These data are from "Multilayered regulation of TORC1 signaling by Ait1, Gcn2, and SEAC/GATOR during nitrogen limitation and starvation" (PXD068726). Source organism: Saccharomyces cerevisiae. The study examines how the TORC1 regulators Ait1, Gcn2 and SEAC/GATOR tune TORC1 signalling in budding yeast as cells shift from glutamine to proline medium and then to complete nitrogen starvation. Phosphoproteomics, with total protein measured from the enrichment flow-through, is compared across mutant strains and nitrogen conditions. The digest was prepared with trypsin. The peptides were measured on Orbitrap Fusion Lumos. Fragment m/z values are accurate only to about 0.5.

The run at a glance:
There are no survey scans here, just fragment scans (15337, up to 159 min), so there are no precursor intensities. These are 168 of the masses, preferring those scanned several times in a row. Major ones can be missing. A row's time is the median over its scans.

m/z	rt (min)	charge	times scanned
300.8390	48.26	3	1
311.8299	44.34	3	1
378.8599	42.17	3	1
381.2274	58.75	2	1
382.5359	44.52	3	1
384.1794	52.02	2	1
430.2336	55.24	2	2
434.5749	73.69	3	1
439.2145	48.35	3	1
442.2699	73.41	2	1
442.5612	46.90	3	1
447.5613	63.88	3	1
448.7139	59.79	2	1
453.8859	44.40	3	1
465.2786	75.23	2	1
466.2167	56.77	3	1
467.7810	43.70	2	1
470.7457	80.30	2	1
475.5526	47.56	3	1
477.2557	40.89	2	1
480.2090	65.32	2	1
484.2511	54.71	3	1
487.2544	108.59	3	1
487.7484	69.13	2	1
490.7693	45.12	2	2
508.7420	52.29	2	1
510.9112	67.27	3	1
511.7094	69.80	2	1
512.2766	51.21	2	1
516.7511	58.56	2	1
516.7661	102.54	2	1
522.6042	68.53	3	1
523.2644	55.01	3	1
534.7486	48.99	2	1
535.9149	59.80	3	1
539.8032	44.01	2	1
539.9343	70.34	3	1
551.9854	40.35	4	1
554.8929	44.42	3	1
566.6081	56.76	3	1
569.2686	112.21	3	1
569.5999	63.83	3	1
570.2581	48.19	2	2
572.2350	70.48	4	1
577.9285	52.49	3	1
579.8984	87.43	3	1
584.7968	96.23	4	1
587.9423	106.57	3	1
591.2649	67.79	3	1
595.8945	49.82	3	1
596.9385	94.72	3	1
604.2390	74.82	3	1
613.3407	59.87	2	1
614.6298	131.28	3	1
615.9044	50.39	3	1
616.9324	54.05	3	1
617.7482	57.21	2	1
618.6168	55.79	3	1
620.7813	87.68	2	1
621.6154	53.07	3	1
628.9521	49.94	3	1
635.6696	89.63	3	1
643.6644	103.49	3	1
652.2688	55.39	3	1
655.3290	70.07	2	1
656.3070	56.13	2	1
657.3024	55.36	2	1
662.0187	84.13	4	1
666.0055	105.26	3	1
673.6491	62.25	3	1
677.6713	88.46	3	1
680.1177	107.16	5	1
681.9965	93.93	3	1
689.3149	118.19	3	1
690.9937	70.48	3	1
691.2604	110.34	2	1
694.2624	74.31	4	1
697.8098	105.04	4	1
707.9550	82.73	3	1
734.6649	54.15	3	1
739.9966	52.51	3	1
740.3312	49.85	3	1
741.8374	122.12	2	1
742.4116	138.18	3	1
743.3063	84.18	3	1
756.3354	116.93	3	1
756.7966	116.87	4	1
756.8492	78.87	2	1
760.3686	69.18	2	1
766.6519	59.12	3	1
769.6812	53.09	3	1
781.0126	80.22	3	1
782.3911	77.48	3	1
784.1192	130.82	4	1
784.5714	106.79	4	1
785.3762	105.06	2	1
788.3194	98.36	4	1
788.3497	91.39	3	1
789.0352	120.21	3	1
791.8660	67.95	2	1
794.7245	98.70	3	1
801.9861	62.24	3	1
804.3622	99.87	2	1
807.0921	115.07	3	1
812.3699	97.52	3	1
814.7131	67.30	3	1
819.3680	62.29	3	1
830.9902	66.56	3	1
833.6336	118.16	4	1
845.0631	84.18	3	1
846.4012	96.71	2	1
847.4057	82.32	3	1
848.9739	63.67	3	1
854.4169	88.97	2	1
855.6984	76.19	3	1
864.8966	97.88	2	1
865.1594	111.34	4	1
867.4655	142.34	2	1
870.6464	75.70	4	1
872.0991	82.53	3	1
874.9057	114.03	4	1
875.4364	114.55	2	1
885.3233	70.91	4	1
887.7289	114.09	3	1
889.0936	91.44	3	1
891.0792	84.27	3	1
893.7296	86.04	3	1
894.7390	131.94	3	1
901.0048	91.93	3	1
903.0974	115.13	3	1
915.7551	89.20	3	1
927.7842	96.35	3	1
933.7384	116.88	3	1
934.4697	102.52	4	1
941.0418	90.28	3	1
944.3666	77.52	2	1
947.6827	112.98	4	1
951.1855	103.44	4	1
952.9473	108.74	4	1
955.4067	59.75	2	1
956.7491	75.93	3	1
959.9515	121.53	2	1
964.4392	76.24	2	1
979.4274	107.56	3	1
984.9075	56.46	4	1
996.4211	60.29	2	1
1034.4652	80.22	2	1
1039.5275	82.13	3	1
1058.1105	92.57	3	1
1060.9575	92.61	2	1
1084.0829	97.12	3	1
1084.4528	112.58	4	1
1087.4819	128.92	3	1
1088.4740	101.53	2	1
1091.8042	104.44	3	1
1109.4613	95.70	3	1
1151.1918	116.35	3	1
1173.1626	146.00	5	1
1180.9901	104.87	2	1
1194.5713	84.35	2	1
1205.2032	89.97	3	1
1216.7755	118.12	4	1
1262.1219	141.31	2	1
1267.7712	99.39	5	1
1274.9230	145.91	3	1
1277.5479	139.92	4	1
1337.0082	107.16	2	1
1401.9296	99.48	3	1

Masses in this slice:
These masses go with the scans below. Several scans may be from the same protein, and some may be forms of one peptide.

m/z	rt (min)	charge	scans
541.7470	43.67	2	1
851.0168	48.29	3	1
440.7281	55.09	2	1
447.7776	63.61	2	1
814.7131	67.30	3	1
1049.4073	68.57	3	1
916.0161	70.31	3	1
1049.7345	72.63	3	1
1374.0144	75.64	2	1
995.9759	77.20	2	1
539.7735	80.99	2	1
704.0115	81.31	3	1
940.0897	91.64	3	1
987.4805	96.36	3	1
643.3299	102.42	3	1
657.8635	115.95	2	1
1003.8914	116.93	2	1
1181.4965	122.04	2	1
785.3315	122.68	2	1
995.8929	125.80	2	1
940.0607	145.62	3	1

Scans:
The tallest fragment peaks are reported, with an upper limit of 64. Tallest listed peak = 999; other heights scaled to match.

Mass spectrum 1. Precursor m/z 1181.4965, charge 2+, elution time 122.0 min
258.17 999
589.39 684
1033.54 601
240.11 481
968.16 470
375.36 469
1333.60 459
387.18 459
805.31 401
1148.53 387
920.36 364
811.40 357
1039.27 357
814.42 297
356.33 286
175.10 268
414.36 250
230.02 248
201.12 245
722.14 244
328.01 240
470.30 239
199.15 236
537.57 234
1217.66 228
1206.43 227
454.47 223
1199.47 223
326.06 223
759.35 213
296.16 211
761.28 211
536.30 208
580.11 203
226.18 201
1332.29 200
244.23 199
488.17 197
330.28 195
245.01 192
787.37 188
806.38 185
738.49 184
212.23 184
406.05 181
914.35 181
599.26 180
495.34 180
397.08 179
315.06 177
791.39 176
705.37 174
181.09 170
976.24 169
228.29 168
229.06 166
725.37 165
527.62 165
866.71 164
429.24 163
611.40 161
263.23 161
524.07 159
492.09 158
Top hit: IDTPC(+57.02)ESEDS(+79.97)DLDTDLTSIR
Match probability: 0.60
Alternative assignments: IDTPC(+57.02)ES(+79.97)EDSDLDTDLTSIR (0.25); IDT(+79.97)PC(+57.02)ESEDSDLDTDLTSIR (0.10)
The doubt is over which residue is modified.
Annotation (first sequence):
175.10,y1
375.36,y3
589.39,y5
805.31,y7
920.36,y8
1033.54,y9
1148.53,y10
229.06,b2
330.28,b3
787.37,y7-18
1217.66,y11-98
914.35,b8-18
201.12,a2
968.16,y17-98^2+ or y16^2+
806.38,y7 iso1

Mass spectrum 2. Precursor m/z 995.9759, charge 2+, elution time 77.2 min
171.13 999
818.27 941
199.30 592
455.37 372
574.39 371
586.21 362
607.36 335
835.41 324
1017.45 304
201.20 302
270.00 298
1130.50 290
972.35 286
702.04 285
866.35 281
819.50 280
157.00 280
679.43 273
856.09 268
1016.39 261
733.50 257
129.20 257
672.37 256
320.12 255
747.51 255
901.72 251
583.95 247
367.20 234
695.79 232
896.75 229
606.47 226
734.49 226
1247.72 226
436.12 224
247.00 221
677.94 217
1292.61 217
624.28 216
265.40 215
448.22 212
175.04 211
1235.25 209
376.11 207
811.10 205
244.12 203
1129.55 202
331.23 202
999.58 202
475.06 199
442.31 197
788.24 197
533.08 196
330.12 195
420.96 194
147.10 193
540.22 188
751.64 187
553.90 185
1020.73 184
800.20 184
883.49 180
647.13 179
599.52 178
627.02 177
Top hit: VVAETTYIDT(+79.97)PDTETKK
Match probability: 0.98
Annotation:
147.10,y1
376.11,y3
606.47,y5
818.27,y7
695.79,y11^2+
896.75,y15^2+
199.30,b2
270.00,b3
800.20,y7-18
1016.39,y9-98
1129.55,y10-98
1292.61,y11-98
171.13,a2

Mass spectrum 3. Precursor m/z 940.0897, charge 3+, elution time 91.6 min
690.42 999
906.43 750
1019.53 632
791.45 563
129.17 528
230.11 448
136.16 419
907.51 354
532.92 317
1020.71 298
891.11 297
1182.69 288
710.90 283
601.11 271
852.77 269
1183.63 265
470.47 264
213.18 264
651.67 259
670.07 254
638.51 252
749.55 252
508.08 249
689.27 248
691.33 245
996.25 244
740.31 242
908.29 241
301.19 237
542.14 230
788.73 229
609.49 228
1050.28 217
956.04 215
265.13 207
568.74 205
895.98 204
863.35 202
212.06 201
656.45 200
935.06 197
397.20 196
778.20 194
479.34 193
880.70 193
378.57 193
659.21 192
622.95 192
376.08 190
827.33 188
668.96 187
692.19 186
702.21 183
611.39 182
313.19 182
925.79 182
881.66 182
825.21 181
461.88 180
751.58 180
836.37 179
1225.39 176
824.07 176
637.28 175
Top hit: TKS(+79.97)GES(+79.97)TGKVVAETTYIDTPDTETK
Match probability: 0.35
Alternative assignments: TKS(+79.97)GEST(+79.97)GKVVAETTYIDTPDTETK (0.25); TKSGES(+79.97)T(+79.97)GKVVAETTYIDTPDTETK (0.10)
The doubt is over which residue is modified.
Annotation (first sequence):
690.42,y6
791.45,y7
906.43,y8
1019.53,y9
1182.69,y10
956.04,y17^2+
230.11,b2
397.20,b3
129.17,y1-18
213.18,b2-17
668.96,b13-98^2+
136.16,immonium Y
691.33,y6 iso1
1020.71,y9 iso1
1183.63,y10 iso1

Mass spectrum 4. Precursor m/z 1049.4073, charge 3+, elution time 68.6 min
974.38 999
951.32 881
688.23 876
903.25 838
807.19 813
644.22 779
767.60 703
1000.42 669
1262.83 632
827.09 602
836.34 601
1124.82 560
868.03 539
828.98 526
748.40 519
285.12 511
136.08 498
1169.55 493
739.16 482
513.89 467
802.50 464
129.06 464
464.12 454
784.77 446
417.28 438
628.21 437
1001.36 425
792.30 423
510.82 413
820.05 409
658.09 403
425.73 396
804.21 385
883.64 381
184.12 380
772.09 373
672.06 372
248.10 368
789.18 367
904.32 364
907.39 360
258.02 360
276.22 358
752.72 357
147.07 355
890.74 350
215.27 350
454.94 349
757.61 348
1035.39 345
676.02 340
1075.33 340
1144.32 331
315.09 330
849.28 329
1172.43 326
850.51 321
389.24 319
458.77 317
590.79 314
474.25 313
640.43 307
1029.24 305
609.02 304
Top hit: DERNEYGSGSGNGSGSGSC(+57.02)DTATNDS(+79.97)DLEK
Match probability: 0.85
Annotation:
147.07,y1
276.22,y2
389.24,y3
644.22,b5
807.19,b6
951.32,b8
129.06,y1-18
688.23,y6-98
974.38,y9-98
136.08,immonium Y

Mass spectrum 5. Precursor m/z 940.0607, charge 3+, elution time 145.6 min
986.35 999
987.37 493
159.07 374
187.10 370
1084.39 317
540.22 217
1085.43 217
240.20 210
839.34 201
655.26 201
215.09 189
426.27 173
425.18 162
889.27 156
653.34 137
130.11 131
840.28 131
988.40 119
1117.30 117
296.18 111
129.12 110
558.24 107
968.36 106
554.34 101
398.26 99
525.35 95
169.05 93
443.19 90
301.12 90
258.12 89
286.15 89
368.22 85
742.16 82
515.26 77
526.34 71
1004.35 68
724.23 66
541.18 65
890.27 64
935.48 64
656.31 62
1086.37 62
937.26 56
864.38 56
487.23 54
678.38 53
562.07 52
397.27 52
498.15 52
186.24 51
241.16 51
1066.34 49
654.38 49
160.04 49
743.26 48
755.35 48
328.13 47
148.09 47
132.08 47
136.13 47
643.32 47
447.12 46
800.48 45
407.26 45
Top hit: DVANDQEYFKPAAWVPPTEDDS(+79.97)DE
Match probability: 0.80
Alternative assignments: DVANDQEYFKPAAWVPPT(+79.97)EDDSDE (0.20)
The doubt is over which residue is modified.
Annotation (first sequence):
148.09,y1
1084.39,y9
215.09,b2
286.15,b3
515.26,b5
643.32,b6
935.48,b8
130.11,y1-18
447.12,y4-98
562.07,y5-98
889.27,y8-98
986.35,y9-98
1066.34,y9-18
498.15,b5-17
755.35,b7-17
187.10,a2
487.23,a5
258.12,a3 or b5^2+
136.13,immonium Y
159.07,immonium W

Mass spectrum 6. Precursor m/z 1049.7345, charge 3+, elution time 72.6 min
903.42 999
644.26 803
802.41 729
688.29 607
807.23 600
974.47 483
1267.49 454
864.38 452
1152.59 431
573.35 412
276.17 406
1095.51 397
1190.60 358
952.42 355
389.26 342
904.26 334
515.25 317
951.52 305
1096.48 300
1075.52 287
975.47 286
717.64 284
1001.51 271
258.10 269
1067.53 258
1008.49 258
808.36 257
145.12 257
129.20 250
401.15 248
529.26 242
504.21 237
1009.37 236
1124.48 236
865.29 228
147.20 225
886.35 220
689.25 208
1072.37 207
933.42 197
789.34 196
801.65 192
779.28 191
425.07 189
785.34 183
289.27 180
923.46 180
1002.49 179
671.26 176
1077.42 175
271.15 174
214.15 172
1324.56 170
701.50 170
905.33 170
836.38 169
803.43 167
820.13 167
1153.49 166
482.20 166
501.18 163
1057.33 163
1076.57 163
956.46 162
Against scan 4, this peptide measures about 0.98 Da heavier. Recurring here: that scan's b5, b8, y1, y2 and y3.
Top hit: DERNEYGSGSGN(+0.98)GSGSGSC(+57.02)DTATNDS(+79.97)DLEK
Match probability: 0.90
Annotation:
147.20,y1
276.17,y2
389.26,y3
504.21,y4
671.26,y5
1001.51,y8
501.18,y8^2+
1072.37,y9
401.15,b3
515.25,b4
644.26,b5
864.38,b7
951.52,b8
1008.49,b9
1095.51,b10
1152.59,b11
1267.49,b12
1324.56,b13
129.20,y1-18
573.35,y5-98
688.29,y6-98
802.41,y7-98
903.42,y8-98
974.47,y9-98
1075.52,y10-98
1190.60,y11-98
820.13,y16-98^2+
789.34,b6-18
933.42,b8-18
1077.42,b10-18
836.38,a7
923.46,a8
258.10,b4^2+ or y2-18
807.23,b17^2+ or b6
1124.48,b23^2+ or a11
689.25,y6-98 iso1
803.43,y7-98 iso1
865.29,b7 iso1
904.26,y8-98 iso1
975.47,y9-98 iso1
1002.49,y8 iso1
1076.57,y10-98 iso1
1096.48,b10 iso1
1153.49,b11 iso1

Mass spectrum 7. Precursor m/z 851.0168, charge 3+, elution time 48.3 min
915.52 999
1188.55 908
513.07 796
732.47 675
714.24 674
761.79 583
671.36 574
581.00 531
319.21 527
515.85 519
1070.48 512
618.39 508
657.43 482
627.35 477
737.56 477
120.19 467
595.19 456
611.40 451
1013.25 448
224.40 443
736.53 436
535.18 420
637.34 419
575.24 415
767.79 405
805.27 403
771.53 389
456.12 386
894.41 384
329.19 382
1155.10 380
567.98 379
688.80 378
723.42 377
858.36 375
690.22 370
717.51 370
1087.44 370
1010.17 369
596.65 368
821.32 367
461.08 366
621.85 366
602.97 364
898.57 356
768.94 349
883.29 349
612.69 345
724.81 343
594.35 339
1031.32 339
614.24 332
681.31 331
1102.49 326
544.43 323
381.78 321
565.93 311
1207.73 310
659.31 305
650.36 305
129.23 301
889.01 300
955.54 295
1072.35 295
Top hit: none found

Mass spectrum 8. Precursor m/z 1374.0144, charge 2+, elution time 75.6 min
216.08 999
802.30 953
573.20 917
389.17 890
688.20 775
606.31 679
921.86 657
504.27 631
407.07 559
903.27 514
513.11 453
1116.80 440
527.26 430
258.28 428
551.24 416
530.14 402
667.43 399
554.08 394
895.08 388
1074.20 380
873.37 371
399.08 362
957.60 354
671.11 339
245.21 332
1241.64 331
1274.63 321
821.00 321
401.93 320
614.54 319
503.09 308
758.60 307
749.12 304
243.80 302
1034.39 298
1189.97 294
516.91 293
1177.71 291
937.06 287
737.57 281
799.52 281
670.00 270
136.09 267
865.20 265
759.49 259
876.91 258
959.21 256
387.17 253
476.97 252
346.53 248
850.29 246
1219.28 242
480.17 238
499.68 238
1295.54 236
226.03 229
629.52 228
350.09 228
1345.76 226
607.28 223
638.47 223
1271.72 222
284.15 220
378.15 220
Against scan 6, the neutral mass is about 400.17 Da lighter. Recurring here: that scan's y3, y4 and y5. Shifted by that mass: scan 6's b5 to 243.80 (b2 here), b8 to 551.24 (b5 here).
Top hit: NEYGSGSGN(+0.98)GSGSGSC(+57.02)DTATNDS(+79.97)DLEK
Match probability: 0.80
Annotation:
389.17,y3
504.27,y4
671.11,y5
243.80,b2
407.07,b3
551.24,b5
573.20,y5-98
688.20,y6-98
802.30,y7-98
903.27,y8-98
226.03,b2-18
850.29,b9-17
216.08,a2
136.09,immonium Y

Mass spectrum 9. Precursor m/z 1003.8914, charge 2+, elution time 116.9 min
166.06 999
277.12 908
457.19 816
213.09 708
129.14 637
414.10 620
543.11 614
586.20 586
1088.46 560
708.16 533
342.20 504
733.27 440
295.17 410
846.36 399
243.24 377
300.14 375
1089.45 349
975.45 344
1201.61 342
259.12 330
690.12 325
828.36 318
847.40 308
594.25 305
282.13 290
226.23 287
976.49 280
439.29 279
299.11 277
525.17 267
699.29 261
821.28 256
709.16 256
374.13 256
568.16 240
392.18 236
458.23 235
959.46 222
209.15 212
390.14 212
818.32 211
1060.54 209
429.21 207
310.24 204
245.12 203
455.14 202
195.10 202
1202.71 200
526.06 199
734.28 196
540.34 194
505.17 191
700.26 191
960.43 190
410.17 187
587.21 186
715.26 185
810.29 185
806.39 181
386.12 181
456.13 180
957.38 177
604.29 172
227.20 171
Top hit: KNPDEDEFLINS(+79.97)DDEM(+15.99)
Match probability: 0.99
Annotation:
166.06,y1
295.17,y2
410.17,y3
525.17,y4
243.24,b2
455.14,b4
699.29,b6
828.36,b7
975.45,b8
1088.46,b9
1201.61,b10
277.12,y2-18
392.18,y3-18
594.25,y5-98
708.16,y6-98
821.28,y7-98
226.23,b2-17
810.29,b7-18
957.38,b8-18
1060.54,a9
709.16,y6-98 iso1
1089.45,b9 iso1
1202.71,b10 iso1

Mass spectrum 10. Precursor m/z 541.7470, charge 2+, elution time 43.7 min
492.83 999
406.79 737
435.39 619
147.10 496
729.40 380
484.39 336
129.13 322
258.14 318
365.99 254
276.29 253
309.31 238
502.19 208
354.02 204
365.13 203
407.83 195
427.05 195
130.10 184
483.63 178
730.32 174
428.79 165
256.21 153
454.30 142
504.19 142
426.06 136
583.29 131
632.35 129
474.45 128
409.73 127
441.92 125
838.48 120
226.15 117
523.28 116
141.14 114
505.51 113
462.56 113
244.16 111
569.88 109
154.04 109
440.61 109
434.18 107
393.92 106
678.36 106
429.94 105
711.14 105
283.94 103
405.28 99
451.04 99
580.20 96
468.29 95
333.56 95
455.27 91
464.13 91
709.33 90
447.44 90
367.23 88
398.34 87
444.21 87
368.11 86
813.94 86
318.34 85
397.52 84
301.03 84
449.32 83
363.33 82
Top hit: DGT(+79.97)PKVEEK
Match probability: 0.99
Annotation:
147.10,y1
276.29,y2
405.28,y3
504.19,y4
632.35,y5
729.40,y6
484.39,y8^2+
354.02,b3
451.04,b4
678.36,b6
129.13,y1-18
258.14,y2-18
406.79,y7-98^2+
435.39,y8-98^2+
580.20,b6-98
709.33,b7-98
838.48,b8-98
492.83,p-98^2+
730.32,y6 iso1

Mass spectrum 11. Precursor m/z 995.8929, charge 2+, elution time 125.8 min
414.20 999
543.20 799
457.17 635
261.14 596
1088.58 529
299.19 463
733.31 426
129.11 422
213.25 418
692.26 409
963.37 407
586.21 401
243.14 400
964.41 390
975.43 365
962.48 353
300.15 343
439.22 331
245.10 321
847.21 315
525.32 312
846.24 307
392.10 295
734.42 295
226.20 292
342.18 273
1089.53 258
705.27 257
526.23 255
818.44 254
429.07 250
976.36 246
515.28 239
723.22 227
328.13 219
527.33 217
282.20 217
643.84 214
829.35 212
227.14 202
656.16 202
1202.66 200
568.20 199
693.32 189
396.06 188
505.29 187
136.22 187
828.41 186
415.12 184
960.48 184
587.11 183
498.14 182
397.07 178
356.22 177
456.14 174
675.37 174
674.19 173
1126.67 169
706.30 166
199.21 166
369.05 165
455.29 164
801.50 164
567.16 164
Compared with scan 9, this peptide measures about 16.00 Da lighter. Shared peaks include scan 9's b2, b4, b7, b8 and b9.
Top hit: KNPDEDEFLINS(+79.97)DDEM
Match probability: 0.90
Annotation:
243.14,b2
455.29,b4
828.41,b7
975.43,b8
1088.58,b9
692.26,y6-98
226.20,b2-17
567.16,b5-17
693.32,y6-98 iso1
976.36,b8 iso1
1089.53,b9 iso1

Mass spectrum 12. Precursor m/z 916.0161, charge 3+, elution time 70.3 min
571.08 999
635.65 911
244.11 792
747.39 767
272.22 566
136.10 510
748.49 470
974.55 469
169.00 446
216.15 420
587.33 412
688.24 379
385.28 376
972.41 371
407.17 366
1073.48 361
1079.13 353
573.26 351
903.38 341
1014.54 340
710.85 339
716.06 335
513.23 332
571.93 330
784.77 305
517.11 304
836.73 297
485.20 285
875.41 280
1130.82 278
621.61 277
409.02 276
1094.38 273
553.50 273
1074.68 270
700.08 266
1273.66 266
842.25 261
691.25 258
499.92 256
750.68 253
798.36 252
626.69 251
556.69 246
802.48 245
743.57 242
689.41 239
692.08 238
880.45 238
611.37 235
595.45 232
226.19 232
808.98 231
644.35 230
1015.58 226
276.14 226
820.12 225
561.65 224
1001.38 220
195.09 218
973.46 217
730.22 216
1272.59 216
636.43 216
Compared with scan 4, this peptide measures about 400.17 Da lighter. The peaks in common include that scan's y2. Shifted by that mass: scan 4's b5 to 244.11 (b2 here), b6 to 407.17 (b3 here).
Top hit: NEYGSGSGNGSGSGSC(+57.02)DTATNDS(+79.97)DLEK
Match probability: 0.95
Annotation:
276.14,y2
1001.38,y8
587.33,y10^2+
244.11,b2
407.17,b3
730.22,b16^2+
573.26,y5-98
688.24,y6-98
802.48,y7-98
903.38,y8-98
974.55,y9-98
820.12,y16-98^2+
226.19,b2-18
1130.82,b24-98^2+
216.15,a2
136.10,immonium Y

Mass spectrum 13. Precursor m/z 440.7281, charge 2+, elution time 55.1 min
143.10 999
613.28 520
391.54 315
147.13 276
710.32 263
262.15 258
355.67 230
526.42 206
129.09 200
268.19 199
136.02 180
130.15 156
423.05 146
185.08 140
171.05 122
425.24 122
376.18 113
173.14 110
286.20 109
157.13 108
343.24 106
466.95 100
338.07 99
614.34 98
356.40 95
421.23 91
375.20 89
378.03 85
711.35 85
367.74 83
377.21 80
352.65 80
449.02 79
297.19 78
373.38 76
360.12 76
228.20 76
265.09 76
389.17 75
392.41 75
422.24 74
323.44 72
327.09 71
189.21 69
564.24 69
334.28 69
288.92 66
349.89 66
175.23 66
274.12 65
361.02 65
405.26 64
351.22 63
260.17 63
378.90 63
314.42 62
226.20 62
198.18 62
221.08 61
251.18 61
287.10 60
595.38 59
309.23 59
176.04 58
Top hit: GIPSTYDK
Match probability: 0.99
Annotation:
147.13,y1
262.15,y2
425.24,y3
613.28,y5
710.32,y6
355.67,y6^2+
171.05,b2
268.19,b3
129.09,y1-18
595.38,y5-18
143.10,a2
136.02,immonium Y
614.34,y5 iso1
711.35,y6 iso1

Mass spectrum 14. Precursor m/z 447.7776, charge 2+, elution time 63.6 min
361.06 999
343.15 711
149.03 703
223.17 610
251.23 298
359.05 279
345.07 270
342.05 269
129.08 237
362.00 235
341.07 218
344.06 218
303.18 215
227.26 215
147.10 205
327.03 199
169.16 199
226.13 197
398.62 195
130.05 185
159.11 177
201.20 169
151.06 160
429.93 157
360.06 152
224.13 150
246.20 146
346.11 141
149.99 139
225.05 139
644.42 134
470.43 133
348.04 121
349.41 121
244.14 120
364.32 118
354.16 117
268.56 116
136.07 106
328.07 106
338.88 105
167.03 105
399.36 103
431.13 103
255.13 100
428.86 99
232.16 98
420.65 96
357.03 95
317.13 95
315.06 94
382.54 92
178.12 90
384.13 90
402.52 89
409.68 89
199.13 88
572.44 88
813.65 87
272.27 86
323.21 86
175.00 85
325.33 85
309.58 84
Top hit: HIIIDGVK
Match probability: 0.65
Annotation:
147.10,y1
246.20,y2
303.18,y3
644.42,y6
251.23,b2
364.32,b3
129.08,y1-18
223.17,a2

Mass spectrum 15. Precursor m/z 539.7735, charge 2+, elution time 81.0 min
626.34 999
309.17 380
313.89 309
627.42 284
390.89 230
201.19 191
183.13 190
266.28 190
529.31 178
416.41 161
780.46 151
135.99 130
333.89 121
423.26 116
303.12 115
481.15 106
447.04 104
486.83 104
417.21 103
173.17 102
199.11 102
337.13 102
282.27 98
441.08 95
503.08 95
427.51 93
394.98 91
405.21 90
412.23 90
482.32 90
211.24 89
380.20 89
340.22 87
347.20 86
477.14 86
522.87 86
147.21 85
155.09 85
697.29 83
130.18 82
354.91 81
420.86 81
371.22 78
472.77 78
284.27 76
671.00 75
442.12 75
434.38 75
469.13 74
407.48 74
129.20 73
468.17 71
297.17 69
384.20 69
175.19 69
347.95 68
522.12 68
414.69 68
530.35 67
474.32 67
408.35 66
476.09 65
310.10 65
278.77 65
Top hit: EAT(+79.97)APLIQR
Match probability: 0.99
Annotation:
175.19,y1
303.12,y2
529.31,y4
626.34,y5
313.89,y5^2+
697.29,y6
201.19,b2
780.46,y7-98
390.89,y7-98^2+
183.13,b2-18
284.27,b3-98
522.12,a5
530.35,y4 iso1
627.42,y5 iso1

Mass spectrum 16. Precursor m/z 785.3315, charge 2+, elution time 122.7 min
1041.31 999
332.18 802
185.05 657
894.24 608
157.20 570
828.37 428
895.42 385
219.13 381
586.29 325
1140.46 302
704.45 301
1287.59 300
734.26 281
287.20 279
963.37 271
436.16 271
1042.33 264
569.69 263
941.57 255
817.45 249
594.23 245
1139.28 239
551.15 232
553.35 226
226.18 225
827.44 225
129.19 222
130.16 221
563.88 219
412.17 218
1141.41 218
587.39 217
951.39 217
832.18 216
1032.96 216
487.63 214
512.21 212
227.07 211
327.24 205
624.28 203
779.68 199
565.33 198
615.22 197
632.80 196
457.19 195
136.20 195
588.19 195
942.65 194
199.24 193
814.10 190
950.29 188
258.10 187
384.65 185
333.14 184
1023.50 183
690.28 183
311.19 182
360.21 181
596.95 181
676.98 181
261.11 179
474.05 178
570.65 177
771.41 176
Top hit: ALFVFC(+57.02)S(+79.97)NDSSSR
Match probability: 0.90
Annotation:
436.16,y4
551.15,y5
832.18,y7
1139.28,y9
185.05,b2
332.18,b3
734.26,y7-98
894.24,y8-98
1041.31,y9-98
1140.46,y10-98
157.20,a2
895.42,y8-98 iso1
1042.33,y9-98 iso1
1141.41,y10-98 iso1

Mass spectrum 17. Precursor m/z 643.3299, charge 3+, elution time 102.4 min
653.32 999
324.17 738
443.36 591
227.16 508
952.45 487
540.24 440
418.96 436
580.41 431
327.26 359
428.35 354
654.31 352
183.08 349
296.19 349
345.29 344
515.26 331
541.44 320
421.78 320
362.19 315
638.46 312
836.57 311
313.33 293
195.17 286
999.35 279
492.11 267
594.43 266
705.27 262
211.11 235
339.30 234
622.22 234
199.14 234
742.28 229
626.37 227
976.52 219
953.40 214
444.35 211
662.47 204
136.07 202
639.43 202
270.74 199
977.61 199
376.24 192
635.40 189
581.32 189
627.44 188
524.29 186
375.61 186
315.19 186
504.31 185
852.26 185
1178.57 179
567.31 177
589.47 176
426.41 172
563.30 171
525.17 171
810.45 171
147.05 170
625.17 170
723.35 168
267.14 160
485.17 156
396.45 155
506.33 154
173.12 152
Top hit: KWQPLPPEPLDTT(+79.97)PTK
Match probability: 0.75
Alternative assignments: KWQPLPPEPLDT(+79.97)TPTK (0.25)
The doubt is over which residue is modified.
Annotation (first sequence):
147.05,y1
345.29,y3
173.12,y3^2+
742.28,y6
952.45,y8
1178.57,y10
638.46,y11^2+
315.19,b2
443.36,b3
540.24,b4
270.74,b4^2+
653.32,b5
976.52,b8
635.40,b5-18
327.26,b5^2+ or y3-18
428.35,y4-98 or y7^2+
444.35,b3 iso1
654.31,b5 iso1
953.40,y8 iso1

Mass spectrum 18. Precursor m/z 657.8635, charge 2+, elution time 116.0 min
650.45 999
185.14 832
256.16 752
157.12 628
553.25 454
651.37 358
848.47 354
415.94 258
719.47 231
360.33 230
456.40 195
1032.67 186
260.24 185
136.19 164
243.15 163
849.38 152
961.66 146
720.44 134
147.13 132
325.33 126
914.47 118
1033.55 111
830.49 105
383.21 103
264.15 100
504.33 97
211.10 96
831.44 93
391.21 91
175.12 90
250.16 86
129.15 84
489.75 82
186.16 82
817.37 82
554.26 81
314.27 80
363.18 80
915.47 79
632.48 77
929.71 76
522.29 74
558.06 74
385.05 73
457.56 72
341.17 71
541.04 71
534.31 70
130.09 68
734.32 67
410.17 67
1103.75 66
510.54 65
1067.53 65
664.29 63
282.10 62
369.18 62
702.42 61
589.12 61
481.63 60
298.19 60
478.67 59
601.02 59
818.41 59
Top hit: LAALES(+79.97)PPPVLK
Match probability: 0.99
Annotation:
147.13,y1
260.24,y2
456.40,y4
553.25,y5
650.45,y6
817.37,y7
185.14,b2
256.16,b3
369.18,b4
129.15,y1-18
243.15,y2-17
632.48,y6-18
719.47,y7-98
360.33,y7-98^2+
848.47,y8-98
961.66,y9-98
1032.67,y10-98
1103.75,y11-98
664.29,b7-98
157.12,a2
734.32,a7
457.56,y4 iso1
554.26,y5 iso1
651.37,y6 iso1
720.44,y7-98 iso1
849.38,y8-98 iso1
1033.55,y10-98 iso1

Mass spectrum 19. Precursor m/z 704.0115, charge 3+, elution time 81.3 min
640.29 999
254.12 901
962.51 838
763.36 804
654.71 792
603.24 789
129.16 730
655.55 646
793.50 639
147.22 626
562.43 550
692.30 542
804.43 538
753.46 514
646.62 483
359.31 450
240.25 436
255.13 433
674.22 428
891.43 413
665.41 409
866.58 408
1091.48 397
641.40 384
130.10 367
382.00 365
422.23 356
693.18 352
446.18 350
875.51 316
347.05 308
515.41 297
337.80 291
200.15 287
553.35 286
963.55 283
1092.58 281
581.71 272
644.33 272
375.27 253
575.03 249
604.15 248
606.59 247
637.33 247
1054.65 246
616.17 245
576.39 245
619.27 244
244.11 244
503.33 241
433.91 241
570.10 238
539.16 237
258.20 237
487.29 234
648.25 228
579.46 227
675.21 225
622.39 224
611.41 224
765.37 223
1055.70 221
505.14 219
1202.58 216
Top hit: RPS(+79.97)VTAAQQESAC(+57.02)EGVLVK
Match probability: 0.95
Alternative assignments: RPSVT(+79.97)AAQQESAC(+57.02)EGVLVK (0.05)
The doubt is over which residue is modified.
Annotation (first sequence):
147.22,y1
359.31,y3
515.41,y5
258.20,y5^2+
644.33,y6
804.43,y7
875.51,y8
962.51,y9
1091.48,y10
254.12,b2
692.30,b6
763.36,b7
891.43,b8
446.18,b8^2+
575.03,b10^2+
1202.58,y11-17
422.23,b4-98
603.24,b5-18
665.41,b7-98
793.50,b8-98
129.16,a1 or y1-18
674.22,y12^2+ or b6-18
604.15,b5-18 iso1
963.55,y9 iso1
1092.58,y10 iso1

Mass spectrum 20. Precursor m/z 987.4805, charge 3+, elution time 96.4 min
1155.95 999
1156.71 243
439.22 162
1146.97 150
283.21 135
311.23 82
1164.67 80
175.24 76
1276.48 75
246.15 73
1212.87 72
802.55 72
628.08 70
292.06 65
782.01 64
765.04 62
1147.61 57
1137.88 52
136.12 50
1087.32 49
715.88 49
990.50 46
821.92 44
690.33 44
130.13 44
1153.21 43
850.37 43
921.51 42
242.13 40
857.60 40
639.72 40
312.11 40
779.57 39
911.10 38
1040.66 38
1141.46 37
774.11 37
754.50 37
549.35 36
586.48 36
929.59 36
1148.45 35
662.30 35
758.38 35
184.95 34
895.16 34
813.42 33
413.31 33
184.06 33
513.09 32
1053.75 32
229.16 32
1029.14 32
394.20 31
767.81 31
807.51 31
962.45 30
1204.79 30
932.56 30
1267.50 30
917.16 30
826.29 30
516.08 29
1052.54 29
Top hit: unidentified

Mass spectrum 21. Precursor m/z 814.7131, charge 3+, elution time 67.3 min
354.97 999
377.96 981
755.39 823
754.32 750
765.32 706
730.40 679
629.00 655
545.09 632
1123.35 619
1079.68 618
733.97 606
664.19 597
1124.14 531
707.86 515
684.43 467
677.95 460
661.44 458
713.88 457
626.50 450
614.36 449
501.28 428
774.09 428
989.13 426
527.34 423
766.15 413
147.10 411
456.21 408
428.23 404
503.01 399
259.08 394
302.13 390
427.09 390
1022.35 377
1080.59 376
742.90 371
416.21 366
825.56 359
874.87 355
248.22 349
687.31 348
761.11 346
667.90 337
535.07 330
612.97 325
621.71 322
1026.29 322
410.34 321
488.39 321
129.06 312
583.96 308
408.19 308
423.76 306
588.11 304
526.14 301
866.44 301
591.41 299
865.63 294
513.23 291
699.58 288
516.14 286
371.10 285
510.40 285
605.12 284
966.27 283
Top hit: VSDDS(+79.97)ESESGDKEATAPLIQRK
Match probability: 0.45
Alternative assignments: VSDDSES(+79.97)ESGDKEATAPLIQRK (0.10); VSDDSESESGDKEAT(+79.97)APLIQRK (0.10); VSDDSESES(+79.97)GDKEATAPLIQRK (0.10)
The doubt is over which residue is modified.
Annotation (first sequence):
147.10,y1
754.32,y6
825.56,y7
713.88,y13^2+
865.63,y16^2+
302.13,b3
129.06,y1-18

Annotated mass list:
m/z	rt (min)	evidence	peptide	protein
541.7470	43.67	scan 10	DGT(+79.97)PKVEEK	CUE5
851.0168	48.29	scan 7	unlabelled	-
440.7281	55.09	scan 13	GIPSTYDK	ARG4
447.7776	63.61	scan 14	HIIIDGVK (uncertain)	TDH1, if the peptide is right
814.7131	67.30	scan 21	VSDDS(+79.97)ESESGDKEATAPLIQRK (only a guess)	RPN8, if the peptide is right
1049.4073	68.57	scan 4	DERNEYGSGSGNGSGSGSC(+57.02)DTATNDS(+79.97)DLEK	GTT3
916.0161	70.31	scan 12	NEYGSGSGNGSGSGSC(+57.02)DTATNDS(+79.97)DLEK	GTT3
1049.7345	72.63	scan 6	DERNEYGSGSGN(+0.98)GSGSGSC(+57.02)DTATNDS(+79.97)DLEK	GTT3
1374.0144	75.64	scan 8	NEYGSGSGN(+0.98)GSGSGSC(+57.02)DTATNDS(+79.97)DLEK (uncertain)	GTT3, if the peptide is right
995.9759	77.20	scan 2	VVAETTYIDT(+79.97)PDTETKK	CUE5
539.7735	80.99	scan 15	EAT(+79.97)APLIQR	RPN8
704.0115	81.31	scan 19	RPS(+79.97)VTAAQQESAC(+57.02)EGVLVK (site uncertain)	ADD37
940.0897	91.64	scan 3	TKS(+79.97)GES(+79.97)TGKVVAETTYIDTPDTETK (only a guess)	CUE5, if the peptide is right
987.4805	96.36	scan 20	unlabelled	-
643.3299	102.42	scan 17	KWQPLPPEPLDTT(+79.97)PTK (site uncertain)	CUE5
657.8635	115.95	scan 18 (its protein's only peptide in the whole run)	LAALES(+79.97)PPPVLK	VPS1 (rests on one peptide)
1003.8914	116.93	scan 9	KNPDEDEFLINS(+79.97)DDEM(+15.99)	CUE5
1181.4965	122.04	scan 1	IDTPC(+57.02)ESEDS(+79.97)DLDTDLTSIR (site uncertain)	VHC1
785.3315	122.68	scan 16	ALFVFC(+57.02)S(+79.97)NDSSSR	YBR071W
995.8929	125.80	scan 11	KNPDEDEFLINS(+79.97)DDEM	CUE5
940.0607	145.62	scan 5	DVANDQEYFKPAAWVPPTEDDS(+79.97)DE (site uncertain)	DPH5

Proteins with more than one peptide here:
- Scans 2, 9, 10, 11 and 17: 4 peptides of Ubiquitin-binding protein CUE5 (CUE5, Q08412). These scans cover residues 48-56, 355-387 and 396-411 of its 411 residues. Scan 3 may belong here too.
- Scans 4, 6 and 12: 2 peptides of Glutathione transferase 3 (GTT3, P39996). These scans cover residues 74-103 of its 337 residues. Scan 8 may belong here too.